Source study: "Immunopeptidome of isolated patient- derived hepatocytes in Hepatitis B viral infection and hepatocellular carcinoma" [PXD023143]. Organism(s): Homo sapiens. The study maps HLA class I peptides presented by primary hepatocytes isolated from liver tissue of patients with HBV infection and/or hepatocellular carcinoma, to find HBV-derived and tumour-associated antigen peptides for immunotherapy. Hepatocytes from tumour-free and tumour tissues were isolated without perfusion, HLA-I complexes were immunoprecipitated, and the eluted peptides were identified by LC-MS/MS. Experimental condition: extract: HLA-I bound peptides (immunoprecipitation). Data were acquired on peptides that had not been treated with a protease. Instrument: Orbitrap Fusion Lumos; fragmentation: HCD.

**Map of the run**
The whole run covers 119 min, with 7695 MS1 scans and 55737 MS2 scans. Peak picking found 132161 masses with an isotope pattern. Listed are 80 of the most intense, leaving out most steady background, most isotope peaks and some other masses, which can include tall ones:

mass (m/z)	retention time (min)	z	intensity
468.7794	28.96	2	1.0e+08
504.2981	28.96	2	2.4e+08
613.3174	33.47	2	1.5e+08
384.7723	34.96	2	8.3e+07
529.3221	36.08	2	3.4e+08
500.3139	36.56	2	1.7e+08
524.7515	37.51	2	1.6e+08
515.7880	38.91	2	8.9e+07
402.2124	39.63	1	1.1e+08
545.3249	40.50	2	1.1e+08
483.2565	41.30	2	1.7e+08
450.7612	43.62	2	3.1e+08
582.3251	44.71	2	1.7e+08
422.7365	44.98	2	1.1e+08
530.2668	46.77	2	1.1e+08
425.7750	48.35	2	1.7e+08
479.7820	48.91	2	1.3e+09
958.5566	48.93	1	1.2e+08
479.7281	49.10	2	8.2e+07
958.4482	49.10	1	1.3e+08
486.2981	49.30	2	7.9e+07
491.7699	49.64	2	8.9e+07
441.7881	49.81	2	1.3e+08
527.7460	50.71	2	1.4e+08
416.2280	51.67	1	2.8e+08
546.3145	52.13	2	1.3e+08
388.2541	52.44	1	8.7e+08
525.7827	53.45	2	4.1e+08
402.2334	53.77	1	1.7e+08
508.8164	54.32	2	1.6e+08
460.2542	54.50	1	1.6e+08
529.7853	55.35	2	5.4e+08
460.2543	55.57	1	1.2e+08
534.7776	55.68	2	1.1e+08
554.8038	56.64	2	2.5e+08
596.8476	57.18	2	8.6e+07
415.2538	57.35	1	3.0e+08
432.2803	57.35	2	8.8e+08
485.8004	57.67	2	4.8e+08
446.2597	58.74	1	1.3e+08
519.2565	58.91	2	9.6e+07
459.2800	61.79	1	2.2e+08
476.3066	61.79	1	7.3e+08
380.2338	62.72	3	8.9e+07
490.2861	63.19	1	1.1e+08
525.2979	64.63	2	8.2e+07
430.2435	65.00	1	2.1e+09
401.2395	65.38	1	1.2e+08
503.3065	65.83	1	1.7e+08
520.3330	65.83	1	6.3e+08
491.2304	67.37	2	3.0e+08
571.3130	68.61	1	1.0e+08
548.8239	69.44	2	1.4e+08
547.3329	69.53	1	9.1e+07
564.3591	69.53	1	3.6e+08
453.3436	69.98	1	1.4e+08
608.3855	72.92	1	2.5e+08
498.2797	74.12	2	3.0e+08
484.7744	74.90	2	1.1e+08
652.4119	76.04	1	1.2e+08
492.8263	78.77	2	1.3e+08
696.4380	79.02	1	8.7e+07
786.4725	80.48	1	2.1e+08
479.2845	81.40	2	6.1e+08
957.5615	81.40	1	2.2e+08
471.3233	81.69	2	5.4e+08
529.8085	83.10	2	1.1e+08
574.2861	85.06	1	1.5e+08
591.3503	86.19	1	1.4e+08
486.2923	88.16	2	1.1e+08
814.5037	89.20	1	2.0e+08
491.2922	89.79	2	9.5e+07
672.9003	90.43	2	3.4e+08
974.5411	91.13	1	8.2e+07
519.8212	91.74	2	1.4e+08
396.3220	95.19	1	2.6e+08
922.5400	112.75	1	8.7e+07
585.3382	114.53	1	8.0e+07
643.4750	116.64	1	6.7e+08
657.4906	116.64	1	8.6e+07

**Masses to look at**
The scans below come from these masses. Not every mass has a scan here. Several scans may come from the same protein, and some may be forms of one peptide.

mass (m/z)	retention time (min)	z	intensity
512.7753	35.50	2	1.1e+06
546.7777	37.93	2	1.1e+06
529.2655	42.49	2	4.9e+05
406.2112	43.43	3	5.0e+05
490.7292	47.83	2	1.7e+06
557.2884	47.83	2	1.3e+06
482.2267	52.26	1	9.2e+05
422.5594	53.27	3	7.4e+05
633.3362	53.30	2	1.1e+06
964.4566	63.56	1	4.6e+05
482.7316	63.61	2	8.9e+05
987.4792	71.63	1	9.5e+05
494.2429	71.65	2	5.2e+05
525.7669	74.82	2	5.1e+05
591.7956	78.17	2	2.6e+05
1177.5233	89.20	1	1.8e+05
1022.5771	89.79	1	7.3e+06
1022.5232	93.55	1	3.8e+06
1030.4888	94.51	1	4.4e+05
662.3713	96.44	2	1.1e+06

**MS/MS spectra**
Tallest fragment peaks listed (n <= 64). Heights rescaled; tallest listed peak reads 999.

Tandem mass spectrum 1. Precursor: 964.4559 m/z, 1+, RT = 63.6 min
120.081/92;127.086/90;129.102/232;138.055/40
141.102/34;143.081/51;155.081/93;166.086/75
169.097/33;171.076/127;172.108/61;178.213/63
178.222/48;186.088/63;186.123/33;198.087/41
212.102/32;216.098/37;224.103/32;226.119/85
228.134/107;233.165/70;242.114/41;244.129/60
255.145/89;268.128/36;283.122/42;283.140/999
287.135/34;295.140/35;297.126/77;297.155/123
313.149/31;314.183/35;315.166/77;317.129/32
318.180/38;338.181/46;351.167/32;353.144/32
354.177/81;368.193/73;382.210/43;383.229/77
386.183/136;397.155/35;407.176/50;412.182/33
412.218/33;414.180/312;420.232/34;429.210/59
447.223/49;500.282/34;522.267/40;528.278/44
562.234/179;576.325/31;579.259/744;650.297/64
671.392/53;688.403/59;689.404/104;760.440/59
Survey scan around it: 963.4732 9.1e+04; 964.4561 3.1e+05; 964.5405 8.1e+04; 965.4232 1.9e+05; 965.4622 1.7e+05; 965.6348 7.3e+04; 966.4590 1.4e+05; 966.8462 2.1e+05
Peptide call: VQSAPGQMF, 0.99
From: Galectin-9 (LGALS9, O00182)
Identified fragments:
120.081 Imm-F
166.086 y1
226.119 int. APG
228.134 b2
283.140 int. PGQ
287.135 int. QSA
297.126 y2
313.149 int. SAPG
315.166 b3
317.129 int. GQM
354.177 int. APGQ
368.193 b4-H2O
407.176 y3-H2O
414.180 int. PGQM
522.267 b6-H2O
562.234 y5-NH3
579.259 y5
650.297 y6

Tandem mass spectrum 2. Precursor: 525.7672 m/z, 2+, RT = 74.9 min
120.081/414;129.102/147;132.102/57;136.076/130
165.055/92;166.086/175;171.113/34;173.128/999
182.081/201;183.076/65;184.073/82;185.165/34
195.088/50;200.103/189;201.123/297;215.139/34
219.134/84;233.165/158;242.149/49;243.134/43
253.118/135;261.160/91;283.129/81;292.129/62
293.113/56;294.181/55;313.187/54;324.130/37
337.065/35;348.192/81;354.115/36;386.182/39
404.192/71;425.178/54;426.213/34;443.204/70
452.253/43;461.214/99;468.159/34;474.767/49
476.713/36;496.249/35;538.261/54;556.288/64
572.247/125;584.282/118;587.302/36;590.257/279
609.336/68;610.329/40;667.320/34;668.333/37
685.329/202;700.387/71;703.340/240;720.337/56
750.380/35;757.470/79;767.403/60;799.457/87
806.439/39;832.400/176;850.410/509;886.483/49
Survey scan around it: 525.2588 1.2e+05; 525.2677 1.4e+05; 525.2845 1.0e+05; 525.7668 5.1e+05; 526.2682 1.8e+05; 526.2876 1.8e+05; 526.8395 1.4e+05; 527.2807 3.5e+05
Peptide call: SIFLEGHTF, 0.99
From: Coagulation factor VIII (F8, P00451)
Identified fragments:
120.081 Imm-F
166.086 y1
173.128 a2
195.088 int. GH
201.123 b2
215.139 int. LE-CO
233.165 int. IF-CO
243.134 int. LE
261.160 int. IF
324.130 int. EGH
348.192 b3
386.182 y3-H2O
404.192 y3
425.178 int. EGHT
443.204 y4-H2O
461.214 y4
572.247 y5-H2O
590.257 y5
685.329 y6-H2O
703.340 y6
832.400 y7-H2O
850.410 y7

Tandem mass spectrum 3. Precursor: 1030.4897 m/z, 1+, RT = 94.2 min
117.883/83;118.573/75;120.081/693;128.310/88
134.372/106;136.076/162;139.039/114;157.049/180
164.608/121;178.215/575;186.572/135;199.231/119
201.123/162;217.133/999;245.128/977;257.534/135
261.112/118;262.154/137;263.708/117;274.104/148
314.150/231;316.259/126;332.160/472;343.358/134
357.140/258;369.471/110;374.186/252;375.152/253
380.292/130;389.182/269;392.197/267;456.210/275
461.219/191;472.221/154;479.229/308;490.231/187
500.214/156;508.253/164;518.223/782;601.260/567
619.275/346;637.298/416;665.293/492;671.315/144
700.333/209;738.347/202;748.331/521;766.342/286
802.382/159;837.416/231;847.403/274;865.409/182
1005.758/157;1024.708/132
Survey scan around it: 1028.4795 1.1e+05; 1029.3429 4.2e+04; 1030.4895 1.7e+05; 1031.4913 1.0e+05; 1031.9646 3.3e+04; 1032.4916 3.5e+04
Peptide call: FPFSGETVF, 0.99
From: Coagulation factor VIII (F8, P00451)
Identified fragments:
120.081 Imm-F
217.133 a2
245.128 b2
274.104 int. SGE
314.150 int. PFS-H2O
332.160 int. PFS
375.152 int. SGET
389.182 int. PFSG
392.197 b3
461.219 b4-H2O
479.229 b4
518.223 int. PFSGE
619.275 int. PFSGET
637.298 a6
665.293 b6
738.347 a7
748.331 b7-H2O
766.342 b7
837.416 a8
847.403 b8-H2O
865.409 b8

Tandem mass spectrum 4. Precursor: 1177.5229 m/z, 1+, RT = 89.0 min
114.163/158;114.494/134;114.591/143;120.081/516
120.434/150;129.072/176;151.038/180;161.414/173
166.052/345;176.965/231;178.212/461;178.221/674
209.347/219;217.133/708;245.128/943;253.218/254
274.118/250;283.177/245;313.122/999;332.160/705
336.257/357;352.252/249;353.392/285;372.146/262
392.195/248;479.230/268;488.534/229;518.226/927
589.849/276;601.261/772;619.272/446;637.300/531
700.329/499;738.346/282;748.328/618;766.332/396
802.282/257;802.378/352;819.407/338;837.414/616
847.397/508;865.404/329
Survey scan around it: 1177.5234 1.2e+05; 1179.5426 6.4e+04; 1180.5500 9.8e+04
Compared with scan 3, the neutral mass is about 147.03 Da heavier. Shared peaks include that scan's b2, b3, b4, b7 and b8.
Peptide call: FPFSGETVFM[Oxidation], 0.98
From: Coagulation factor VIII (F8, P00451)
Identified fragments:
120.081 Imm-F
166.052 y1
217.133 a2
245.128 b2
313.122 y2
332.160 int. PFS
392.195 b3
479.230 b4
518.226 int. PFSGE
619.272 int. PFSGET
738.346 a7
748.328 b7-H2O
766.332 b7
837.414 a8
847.397 b8-H2O
865.404 b8

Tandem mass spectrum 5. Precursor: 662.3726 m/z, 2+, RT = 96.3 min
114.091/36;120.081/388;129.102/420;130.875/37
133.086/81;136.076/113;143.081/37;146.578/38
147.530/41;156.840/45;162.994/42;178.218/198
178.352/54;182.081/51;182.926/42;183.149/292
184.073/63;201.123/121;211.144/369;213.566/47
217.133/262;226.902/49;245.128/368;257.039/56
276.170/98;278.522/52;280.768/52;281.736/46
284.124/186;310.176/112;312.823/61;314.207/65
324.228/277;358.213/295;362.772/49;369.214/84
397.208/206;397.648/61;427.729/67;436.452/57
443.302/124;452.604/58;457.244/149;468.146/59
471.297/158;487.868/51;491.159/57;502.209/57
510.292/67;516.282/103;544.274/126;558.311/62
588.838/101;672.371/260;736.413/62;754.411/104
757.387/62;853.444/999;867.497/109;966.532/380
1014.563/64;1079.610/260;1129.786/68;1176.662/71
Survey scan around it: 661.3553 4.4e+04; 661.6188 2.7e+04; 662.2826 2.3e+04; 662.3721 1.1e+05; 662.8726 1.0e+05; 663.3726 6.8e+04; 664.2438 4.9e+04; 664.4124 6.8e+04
Peptide call: FPILPGEIFKY, 0.99
From: Coagulation factor VIII (F8, P00451)
Identified fragments:
120.081 Imm-F
136.076 Imm-Y
182.081 y1
183.149 int. PI-CO
211.144 int. PI
217.133 a2
245.128 b2
276.170 int. FK
284.124 int. PGE
310.176 y2
324.228 int. PIL
358.213 b3
397.208 int. LPGE
443.302 a4
457.244 y3
471.297 b4
544.274 int. PGEIF
588.838 y10++
672.371 int. PGEIFK
754.411 b7
853.444 y7
867.497 b8
966.532 y8
1014.563 b9
1079.610 y9
1176.662 y10

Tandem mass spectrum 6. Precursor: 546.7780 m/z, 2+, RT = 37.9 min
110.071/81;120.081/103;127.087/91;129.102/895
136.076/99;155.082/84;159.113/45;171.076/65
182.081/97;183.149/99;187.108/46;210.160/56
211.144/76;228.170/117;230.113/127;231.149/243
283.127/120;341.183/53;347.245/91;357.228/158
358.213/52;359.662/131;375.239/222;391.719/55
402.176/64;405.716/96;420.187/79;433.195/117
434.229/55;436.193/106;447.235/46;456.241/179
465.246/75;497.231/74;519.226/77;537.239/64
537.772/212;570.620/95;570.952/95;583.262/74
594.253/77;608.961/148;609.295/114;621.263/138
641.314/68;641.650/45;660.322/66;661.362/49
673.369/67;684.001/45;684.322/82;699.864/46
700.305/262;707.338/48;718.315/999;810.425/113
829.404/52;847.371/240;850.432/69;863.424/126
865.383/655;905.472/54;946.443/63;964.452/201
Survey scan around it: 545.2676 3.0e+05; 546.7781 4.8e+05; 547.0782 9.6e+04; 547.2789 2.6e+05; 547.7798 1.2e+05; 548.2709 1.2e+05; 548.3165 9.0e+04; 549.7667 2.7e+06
Peptide call: KVFPGGSHTY, 0.99
From: Coagulation factor VIII (F8, P00451)
Identified fragments:
110.071 Imm-H
120.081 Imm-F
127.087 int. PG-CO
136.076 Imm-Y
155.082 int. PG
182.081 y1
210.160 b2-H2O
211.144 b2-NH3
228.170 b2
283.127 y2
347.245 a3
357.228 b3-H2O
358.213 b3-NH3
359.662 y7++
375.239 b3
402.176 y3-H2O
405.716 b8++
420.187 y3
433.195 y8++
436.193 int. PGGSH
447.235 b9-H2O++
456.241 b9++
537.239 int. PGGSHT
537.772 precursor-H2O++
621.263 y6
673.369 b7
700.305 y7-H2O
718.315 y7
810.425 b8
847.371 y8-H2O
865.383 y8
946.443 y9-H2O
964.452 y9

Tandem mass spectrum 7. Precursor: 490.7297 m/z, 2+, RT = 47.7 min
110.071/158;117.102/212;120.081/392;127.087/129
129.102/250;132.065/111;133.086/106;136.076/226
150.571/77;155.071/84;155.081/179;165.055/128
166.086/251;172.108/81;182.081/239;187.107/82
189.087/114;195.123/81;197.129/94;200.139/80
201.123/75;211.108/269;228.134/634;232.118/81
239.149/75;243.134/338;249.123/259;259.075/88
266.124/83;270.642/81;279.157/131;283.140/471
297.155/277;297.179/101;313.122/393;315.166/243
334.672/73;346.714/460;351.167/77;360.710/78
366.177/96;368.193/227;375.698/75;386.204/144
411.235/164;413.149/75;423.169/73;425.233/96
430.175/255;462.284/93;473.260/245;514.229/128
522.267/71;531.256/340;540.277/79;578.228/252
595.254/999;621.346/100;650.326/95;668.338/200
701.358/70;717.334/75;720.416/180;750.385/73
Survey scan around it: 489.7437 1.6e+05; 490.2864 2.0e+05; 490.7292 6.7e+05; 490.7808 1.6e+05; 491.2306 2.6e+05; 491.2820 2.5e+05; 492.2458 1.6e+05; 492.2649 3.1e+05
Compared with scan 1, this peptide measures about 16.00 Da heavier. Shared peaks include scan 1's b2, b3 and y1. Moved by the same mass: that scan's y2 to 313.122, y5 to 595.254.
Peptide call: VQSAPGQM[Oxidation]F, 0.99
From: Galectin-9 (LGALS9, O00182)
Identified fragments:
120.081 Imm-F
166.086 y1
200.139 a2
211.108 b2-NH3
228.134 b2
249.123 y2-CH4SO
283.140 int. PGQ
297.155 b3-H2O
313.122 y2
315.166 b3
368.193 b4-H2O
386.204 b4
423.169 y3-H2O
430.175 int. PGQM[Oxidation]
522.267 b6-H2O
531.256 y5-CH4SO
540.277 b6
578.228 y5-NH3
595.254 y5
650.326 b7-H2O
668.338 b7

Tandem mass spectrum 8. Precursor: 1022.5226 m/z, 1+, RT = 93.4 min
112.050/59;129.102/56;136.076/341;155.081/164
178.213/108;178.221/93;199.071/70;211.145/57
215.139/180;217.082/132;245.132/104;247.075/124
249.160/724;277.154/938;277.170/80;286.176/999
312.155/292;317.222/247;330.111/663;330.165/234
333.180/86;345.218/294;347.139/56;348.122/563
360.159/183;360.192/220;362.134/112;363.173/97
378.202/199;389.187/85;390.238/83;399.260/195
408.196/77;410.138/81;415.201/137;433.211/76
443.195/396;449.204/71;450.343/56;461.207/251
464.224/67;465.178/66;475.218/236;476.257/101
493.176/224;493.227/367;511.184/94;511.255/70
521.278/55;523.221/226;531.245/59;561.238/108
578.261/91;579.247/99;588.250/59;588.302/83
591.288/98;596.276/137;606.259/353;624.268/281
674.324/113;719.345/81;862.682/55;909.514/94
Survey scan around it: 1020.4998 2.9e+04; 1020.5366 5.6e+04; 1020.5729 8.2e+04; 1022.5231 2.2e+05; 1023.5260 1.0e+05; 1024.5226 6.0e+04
Peptide call: YIMDTLPGL, 0.99
From: Coagulation factor VIII (F8, P00451)
Identified fragments:
136.076 Imm-Y
249.160 a2
277.154 b2
286.176 y3
312.155 int. DTL-H2O
330.111 int. MDT-H2O
330.165 int. DTL
348.122 int. MDT
360.159 int. IMD
399.260 y4
408.196 b3
461.207 int. IMDT
523.221 b4
596.276 a5
606.259 b5-H2O
624.268 b5
719.345 b6-H2O

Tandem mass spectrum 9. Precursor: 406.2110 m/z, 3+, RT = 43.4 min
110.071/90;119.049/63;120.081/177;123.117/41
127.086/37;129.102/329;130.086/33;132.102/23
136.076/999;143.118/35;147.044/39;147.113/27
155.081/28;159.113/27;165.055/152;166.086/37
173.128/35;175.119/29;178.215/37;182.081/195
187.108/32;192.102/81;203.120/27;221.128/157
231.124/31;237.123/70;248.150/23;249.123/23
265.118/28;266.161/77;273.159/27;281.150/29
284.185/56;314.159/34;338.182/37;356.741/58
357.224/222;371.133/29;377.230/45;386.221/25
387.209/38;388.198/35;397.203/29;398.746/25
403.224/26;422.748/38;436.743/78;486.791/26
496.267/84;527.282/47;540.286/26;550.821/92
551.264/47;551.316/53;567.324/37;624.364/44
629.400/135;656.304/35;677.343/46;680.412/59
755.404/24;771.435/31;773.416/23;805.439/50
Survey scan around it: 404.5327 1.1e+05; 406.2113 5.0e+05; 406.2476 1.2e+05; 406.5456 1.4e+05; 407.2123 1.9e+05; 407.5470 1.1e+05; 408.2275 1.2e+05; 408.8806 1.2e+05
Peptide call: YTFKHKMVY, 0.99
From: Coagulation factor VIII (F8, P00451)
Identified fragments:
110.071 Imm-H
120.081 Imm-F
136.076 Imm-Y
182.081 y1
237.123 a2
265.118 b2
281.150 y2
397.203 int. HKM
403.224 b6++
527.282 y8++
540.286 b4
677.343 b5
805.439 b6

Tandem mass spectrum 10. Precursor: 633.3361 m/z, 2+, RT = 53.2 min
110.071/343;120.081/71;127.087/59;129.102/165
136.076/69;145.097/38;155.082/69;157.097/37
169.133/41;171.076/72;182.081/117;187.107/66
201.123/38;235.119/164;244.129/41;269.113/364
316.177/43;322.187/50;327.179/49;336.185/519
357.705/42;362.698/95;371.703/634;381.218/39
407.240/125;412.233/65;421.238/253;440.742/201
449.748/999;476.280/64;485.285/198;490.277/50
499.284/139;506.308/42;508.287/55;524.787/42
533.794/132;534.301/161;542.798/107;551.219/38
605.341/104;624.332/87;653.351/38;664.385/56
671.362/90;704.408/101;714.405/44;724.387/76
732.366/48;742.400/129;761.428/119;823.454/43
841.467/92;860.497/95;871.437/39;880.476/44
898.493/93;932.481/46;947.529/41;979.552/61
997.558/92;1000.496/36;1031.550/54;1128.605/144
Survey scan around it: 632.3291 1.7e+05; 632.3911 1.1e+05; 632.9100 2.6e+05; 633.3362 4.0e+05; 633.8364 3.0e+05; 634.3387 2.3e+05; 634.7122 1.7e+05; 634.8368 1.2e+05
Peptide call: HPVSLHAVGVSY, 0.99
From: Coagulation factor VIII (F8, P00451)
Identified fragments:
110.071 Imm-H
129.102 int. VG-CO
136.076 Imm-Y
157.097 int. VG
182.081 y1
187.107 int. VS
201.123 int. SL
235.119 b2
244.129 int. GVS
269.113 y2
316.177 b3-H2O
322.187 int. LHA
327.179 b6-H2O++
336.185 b6++
362.698 b7-H2O++
371.703 b7++
412.233 b8-H2O++
421.238 b8++
440.742 b9-H2O++
449.748 b9++
490.277 b10-H2O++
499.284 b10++
506.308 a5
533.794 b11-H2O++
534.301 b5
542.798 b11++
605.341 int. PVSLHA
624.332 precursor-H2O++
653.351 b6-H2O
671.362 b6
714.405 a7
724.387 b7-H2O
732.366 y7
742.400 b7
823.454 b8-H2O
841.467 b8
880.476 b9-H2O
898.493 b9
932.481 y9
979.552 b10-H2O
997.558 b10
1031.550 y10
1128.605 y11

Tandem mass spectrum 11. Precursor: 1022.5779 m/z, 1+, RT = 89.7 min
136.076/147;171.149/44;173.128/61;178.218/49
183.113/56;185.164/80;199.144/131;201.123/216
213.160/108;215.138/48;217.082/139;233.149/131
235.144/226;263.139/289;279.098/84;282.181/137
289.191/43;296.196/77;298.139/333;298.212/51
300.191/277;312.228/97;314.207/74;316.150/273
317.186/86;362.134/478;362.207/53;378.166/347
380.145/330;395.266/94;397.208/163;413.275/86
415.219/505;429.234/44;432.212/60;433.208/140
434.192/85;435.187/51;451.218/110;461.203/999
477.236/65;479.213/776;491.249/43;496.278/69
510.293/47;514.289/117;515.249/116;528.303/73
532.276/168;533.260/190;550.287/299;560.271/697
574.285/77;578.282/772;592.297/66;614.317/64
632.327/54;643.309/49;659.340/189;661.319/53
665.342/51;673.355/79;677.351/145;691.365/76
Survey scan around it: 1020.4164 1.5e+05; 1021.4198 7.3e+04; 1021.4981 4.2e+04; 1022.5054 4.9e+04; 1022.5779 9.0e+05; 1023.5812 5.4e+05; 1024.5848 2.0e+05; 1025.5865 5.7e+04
Peptide call: VYDTVVITL, 0.95
From: Coagulation factor VIII (F8, P00451)
Identified fragments:
136.076 Imm-Y
171.149 int. VV-CO
173.128 int. TV-CO
183.113 int. TV-H2O
185.164 int. VI-CO
199.144 int. VV
201.123 int. TV
213.160 int. VI
215.138 y2-H2O
217.082 int. DT
233.149 y2
235.144 a2
263.139 b2
279.098 int. YD
282.181 int. TVV-H2O
296.196 int. VIT-H2O
298.139 int. DTV-H2O
300.191 int. TVV
312.228 int. VVI
314.207 int. VIT
316.150 int. DTV
362.134 int. YDT-H2O
378.166 b3
380.145 int. YDT
413.275 int. TVVI
415.219 int. DTVV
451.218 a4
461.203 b4-H2O
479.213 b4
550.287 a5
560.271 b5-H2O
578.282 b5
659.340 b6-H2O
677.351 b6

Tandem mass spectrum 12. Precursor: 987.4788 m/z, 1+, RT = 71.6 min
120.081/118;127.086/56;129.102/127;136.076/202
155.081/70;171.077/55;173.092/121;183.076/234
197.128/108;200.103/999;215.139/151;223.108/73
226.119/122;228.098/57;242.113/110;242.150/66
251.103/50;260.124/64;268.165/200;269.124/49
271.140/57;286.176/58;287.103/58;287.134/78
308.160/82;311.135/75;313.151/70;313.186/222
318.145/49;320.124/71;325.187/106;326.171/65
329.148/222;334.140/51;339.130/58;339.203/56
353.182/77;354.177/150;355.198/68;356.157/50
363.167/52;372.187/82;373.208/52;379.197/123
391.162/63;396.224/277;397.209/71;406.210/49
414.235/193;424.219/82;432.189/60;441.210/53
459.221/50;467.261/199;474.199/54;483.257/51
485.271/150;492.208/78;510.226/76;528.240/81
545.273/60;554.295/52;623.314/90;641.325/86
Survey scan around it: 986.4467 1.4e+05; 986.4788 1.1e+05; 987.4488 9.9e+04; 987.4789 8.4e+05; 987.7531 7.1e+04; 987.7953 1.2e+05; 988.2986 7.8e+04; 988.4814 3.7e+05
Peptide call: AQITASSYF, 0.99
From: Coagulation factor VIII (F8, P00451)
Identified fragments:
120.081 Imm-F
136.076 Imm-Y
155.081 int. TA-H2O
173.092 int. TA
197.128 int. IT-H2O
200.103 b2
215.139 int. IT
223.108 int. SY-CO
242.113 int. TAS-H2O
242.150 int. QI
251.103 int. SY
260.124 int. TAS
268.165 int. ITA-H2O
286.176 int. ITA
313.186 b3
329.148 y2
373.208 int. ITAS
396.224 b4-H2O
397.209 b4-NH3
414.235 b4
467.261 b5-H2O
485.271 b5
554.295 b6-H2O
641.325 b7-H2O

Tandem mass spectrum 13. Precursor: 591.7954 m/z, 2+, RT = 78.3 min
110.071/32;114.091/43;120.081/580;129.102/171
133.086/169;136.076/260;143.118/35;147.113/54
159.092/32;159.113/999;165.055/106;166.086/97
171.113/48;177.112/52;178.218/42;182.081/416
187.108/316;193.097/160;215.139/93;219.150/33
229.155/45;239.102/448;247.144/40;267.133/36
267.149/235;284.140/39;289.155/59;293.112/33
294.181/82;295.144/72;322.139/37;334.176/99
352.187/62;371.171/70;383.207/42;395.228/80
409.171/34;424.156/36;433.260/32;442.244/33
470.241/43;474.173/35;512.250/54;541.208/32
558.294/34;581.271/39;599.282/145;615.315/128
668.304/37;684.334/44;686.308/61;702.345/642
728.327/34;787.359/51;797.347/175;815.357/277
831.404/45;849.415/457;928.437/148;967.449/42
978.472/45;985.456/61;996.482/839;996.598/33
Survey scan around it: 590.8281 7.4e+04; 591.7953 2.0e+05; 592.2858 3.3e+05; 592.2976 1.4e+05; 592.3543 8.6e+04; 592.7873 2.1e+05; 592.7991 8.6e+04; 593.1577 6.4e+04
Peptide call: SVFFSGYTFK, 0.99
From: Coagulation factor VIII (F8, P00451)
Identified fragments:
120.081 Imm-F
129.102 y1-H2O
136.076 Imm-Y
147.113 y1
159.113 a2
187.108 b2
219.150 int. VF-CO
247.144 int. VF
267.149 int. FF-CO
294.181 y2
295.144 int. FF
322.139 int. GYT
334.176 b3
395.228 y3
409.171 int. SGYT
558.294 y4
615.315 y5
684.334 y6-H2O
702.345 y6
831.404 y7-H2O
849.415 y7
978.472 y8-H2O
996.482 y8

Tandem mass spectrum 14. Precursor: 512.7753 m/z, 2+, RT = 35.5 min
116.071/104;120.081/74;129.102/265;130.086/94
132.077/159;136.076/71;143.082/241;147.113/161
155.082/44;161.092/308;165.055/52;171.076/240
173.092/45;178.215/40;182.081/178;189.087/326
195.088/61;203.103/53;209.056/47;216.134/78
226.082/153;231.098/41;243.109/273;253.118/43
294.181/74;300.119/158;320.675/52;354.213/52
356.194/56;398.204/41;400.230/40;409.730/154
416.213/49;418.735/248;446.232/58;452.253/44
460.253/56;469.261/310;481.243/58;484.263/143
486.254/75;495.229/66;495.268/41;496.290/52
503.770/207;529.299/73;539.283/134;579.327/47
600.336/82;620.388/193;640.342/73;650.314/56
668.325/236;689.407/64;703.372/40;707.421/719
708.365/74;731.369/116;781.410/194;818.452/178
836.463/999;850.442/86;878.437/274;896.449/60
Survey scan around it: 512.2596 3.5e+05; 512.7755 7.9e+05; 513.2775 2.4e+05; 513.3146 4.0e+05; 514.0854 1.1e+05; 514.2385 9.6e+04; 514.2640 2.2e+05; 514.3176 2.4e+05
Peptide call: STESGRLFK, 0.99
From: Coagulation factor VIII (F8, P00451)
Identified fragments:
120.081 Imm-F
129.102 y1-H2O
130.086 y1-NH3
147.113 y1
161.092 a2
171.076 b2-H2O
189.087 b2
203.103 int. TE-CO
231.098 int. TE
294.181 y2
300.119 b3-H2O
354.213 y6++
409.730 y7-H2O++
418.735 y7++
460.253 y8-H2O++
469.261 y8++
503.770 precursor-H2O++
620.388 y5
689.407 y6-H2O
703.372 a7
707.421 y6
731.369 b7
818.452 y7-H2O
836.463 y7
850.442 a8
878.437 b8
Probably co-isolated: NQIESKAAY, 2+, precursor 512.26. Ions: y1 182.081, b2 243.109, y2 253.118, b3 356.194, y4 452.253, y5 539.283, y6 668.325, y7 781.410

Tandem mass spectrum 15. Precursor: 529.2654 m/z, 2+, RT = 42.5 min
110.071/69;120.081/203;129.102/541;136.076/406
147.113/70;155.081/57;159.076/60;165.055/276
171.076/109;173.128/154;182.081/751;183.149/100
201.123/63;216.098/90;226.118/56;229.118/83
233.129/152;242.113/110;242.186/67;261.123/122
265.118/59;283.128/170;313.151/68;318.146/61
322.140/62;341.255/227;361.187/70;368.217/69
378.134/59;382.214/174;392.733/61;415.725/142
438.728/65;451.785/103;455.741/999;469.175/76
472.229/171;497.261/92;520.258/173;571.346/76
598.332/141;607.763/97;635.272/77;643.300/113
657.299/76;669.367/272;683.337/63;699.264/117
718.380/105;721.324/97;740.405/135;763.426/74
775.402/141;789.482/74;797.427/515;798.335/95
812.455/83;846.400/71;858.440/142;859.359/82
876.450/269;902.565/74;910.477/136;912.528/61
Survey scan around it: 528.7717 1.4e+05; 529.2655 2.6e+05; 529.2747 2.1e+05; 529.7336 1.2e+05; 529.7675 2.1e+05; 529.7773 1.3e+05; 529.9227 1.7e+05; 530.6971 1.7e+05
Peptide call: KLVTEM[Oxidation]GTY, 0.99
From: Coatomer subunit beta (COPB1, P53618)
Identified fragments:
136.076 Imm-Y
182.081 y1
242.186 b2
265.118 y2-H2O
283.128 y2
322.140 y3-H2O
341.255 b3
378.134 int. TEM[Oxidation]
438.728 b8++
469.175 y4-H2O
520.258 precursor-H2O++
571.346 b5
699.264 y6-H2O
718.380 b6
775.402 b7
798.335 y7-H2O
812.455 b8-CH4SO
858.440 b8-H2O
876.450 b8

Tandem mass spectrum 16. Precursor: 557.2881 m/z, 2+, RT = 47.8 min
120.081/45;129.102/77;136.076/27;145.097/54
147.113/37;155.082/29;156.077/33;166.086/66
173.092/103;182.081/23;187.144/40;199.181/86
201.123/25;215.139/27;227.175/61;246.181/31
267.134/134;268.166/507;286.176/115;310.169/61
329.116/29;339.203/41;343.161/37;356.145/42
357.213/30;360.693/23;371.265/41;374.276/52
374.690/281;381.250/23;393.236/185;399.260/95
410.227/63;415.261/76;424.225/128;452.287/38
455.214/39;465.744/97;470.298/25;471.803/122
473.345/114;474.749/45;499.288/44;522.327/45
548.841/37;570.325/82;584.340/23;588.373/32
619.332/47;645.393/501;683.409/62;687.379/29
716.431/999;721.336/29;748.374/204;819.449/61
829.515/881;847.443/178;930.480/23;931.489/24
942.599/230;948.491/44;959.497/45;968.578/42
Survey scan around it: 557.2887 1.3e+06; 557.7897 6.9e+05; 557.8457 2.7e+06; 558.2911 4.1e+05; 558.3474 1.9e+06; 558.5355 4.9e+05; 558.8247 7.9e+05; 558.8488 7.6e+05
Peptide call: RVHPEEVTF, 0.99
From: NACHT, LRR and PYD domains-containing protein 1 (NLRP1, Q9C000)
Identified fragments:
120.081 Imm-F
166.086 y1
267.134 y2
310.169 b5++
356.145 int. PEE
374.690 b6++
393.236 b3
424.225 b7++
455.214 int. PEEV
465.744 b8-H2O++
474.749 b8++
619.332 b5
721.336 y6
748.374 b6
819.449 a7
847.443 b7
930.480 b8-H2O
931.489 b8-H2O 13C
948.491 b8
Probably co-isolated: ATILAGDVKVK, 2+, precursor 557.85. Ions: y1 147.113, b2 173.092, y2 246.181, b3 286.176, y3 374.276, b4 399.260, b5 470.298, y4 473.345, y5 588.373, y6 645.393, y7 716.431, y8 829.515, y9 942.599, b10 968.578

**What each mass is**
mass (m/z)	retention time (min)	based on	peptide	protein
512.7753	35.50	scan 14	STESGRLFK	F8
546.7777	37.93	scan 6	KVFPGGSHTY	F8
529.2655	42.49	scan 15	KLVTEM[Oxidation]GTY	COPB1
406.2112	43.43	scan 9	YTFKHKMVY	F8
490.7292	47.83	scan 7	VQSAPGQM[Oxidation]F	LGALS9
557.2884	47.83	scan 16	RVHPEEVTF	NLRP1
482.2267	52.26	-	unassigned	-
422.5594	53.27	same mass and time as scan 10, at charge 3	HPVSLHAVGVSY	F8
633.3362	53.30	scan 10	HPVSLHAVGVSY	F8
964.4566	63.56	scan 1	VQSAPGQMF	LGALS9
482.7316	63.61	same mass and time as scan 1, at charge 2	VQSAPGQMF	LGALS9
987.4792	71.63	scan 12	AQITASSYF	F8
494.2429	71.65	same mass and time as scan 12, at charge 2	AQITASSYF	F8
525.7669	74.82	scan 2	SIFLEGHTF	F8
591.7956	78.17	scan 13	SVFFSGYTFK	F8
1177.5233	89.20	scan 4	FPFSGETVFM[Oxidation]	F8
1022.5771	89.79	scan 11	VYDTVVITL	F8
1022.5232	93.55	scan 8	YIMDTLPGL	F8
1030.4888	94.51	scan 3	FPFSGETVF	F8
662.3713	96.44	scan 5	FPILPGEIFKY	F8

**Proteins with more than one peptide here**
- Scans 2, 3, 4, 5, 6, 8, 9, 10, 11, 12, 13 and 14: 12 peptides of Coagulation factor VIII (F8, P00451). These scans cover residues 99-107, 113-124, 146-155, 287-295, 520-530, 669-683, 690-699, 985-993, 1943-1951 and 2207-2215 of its 2351 residues.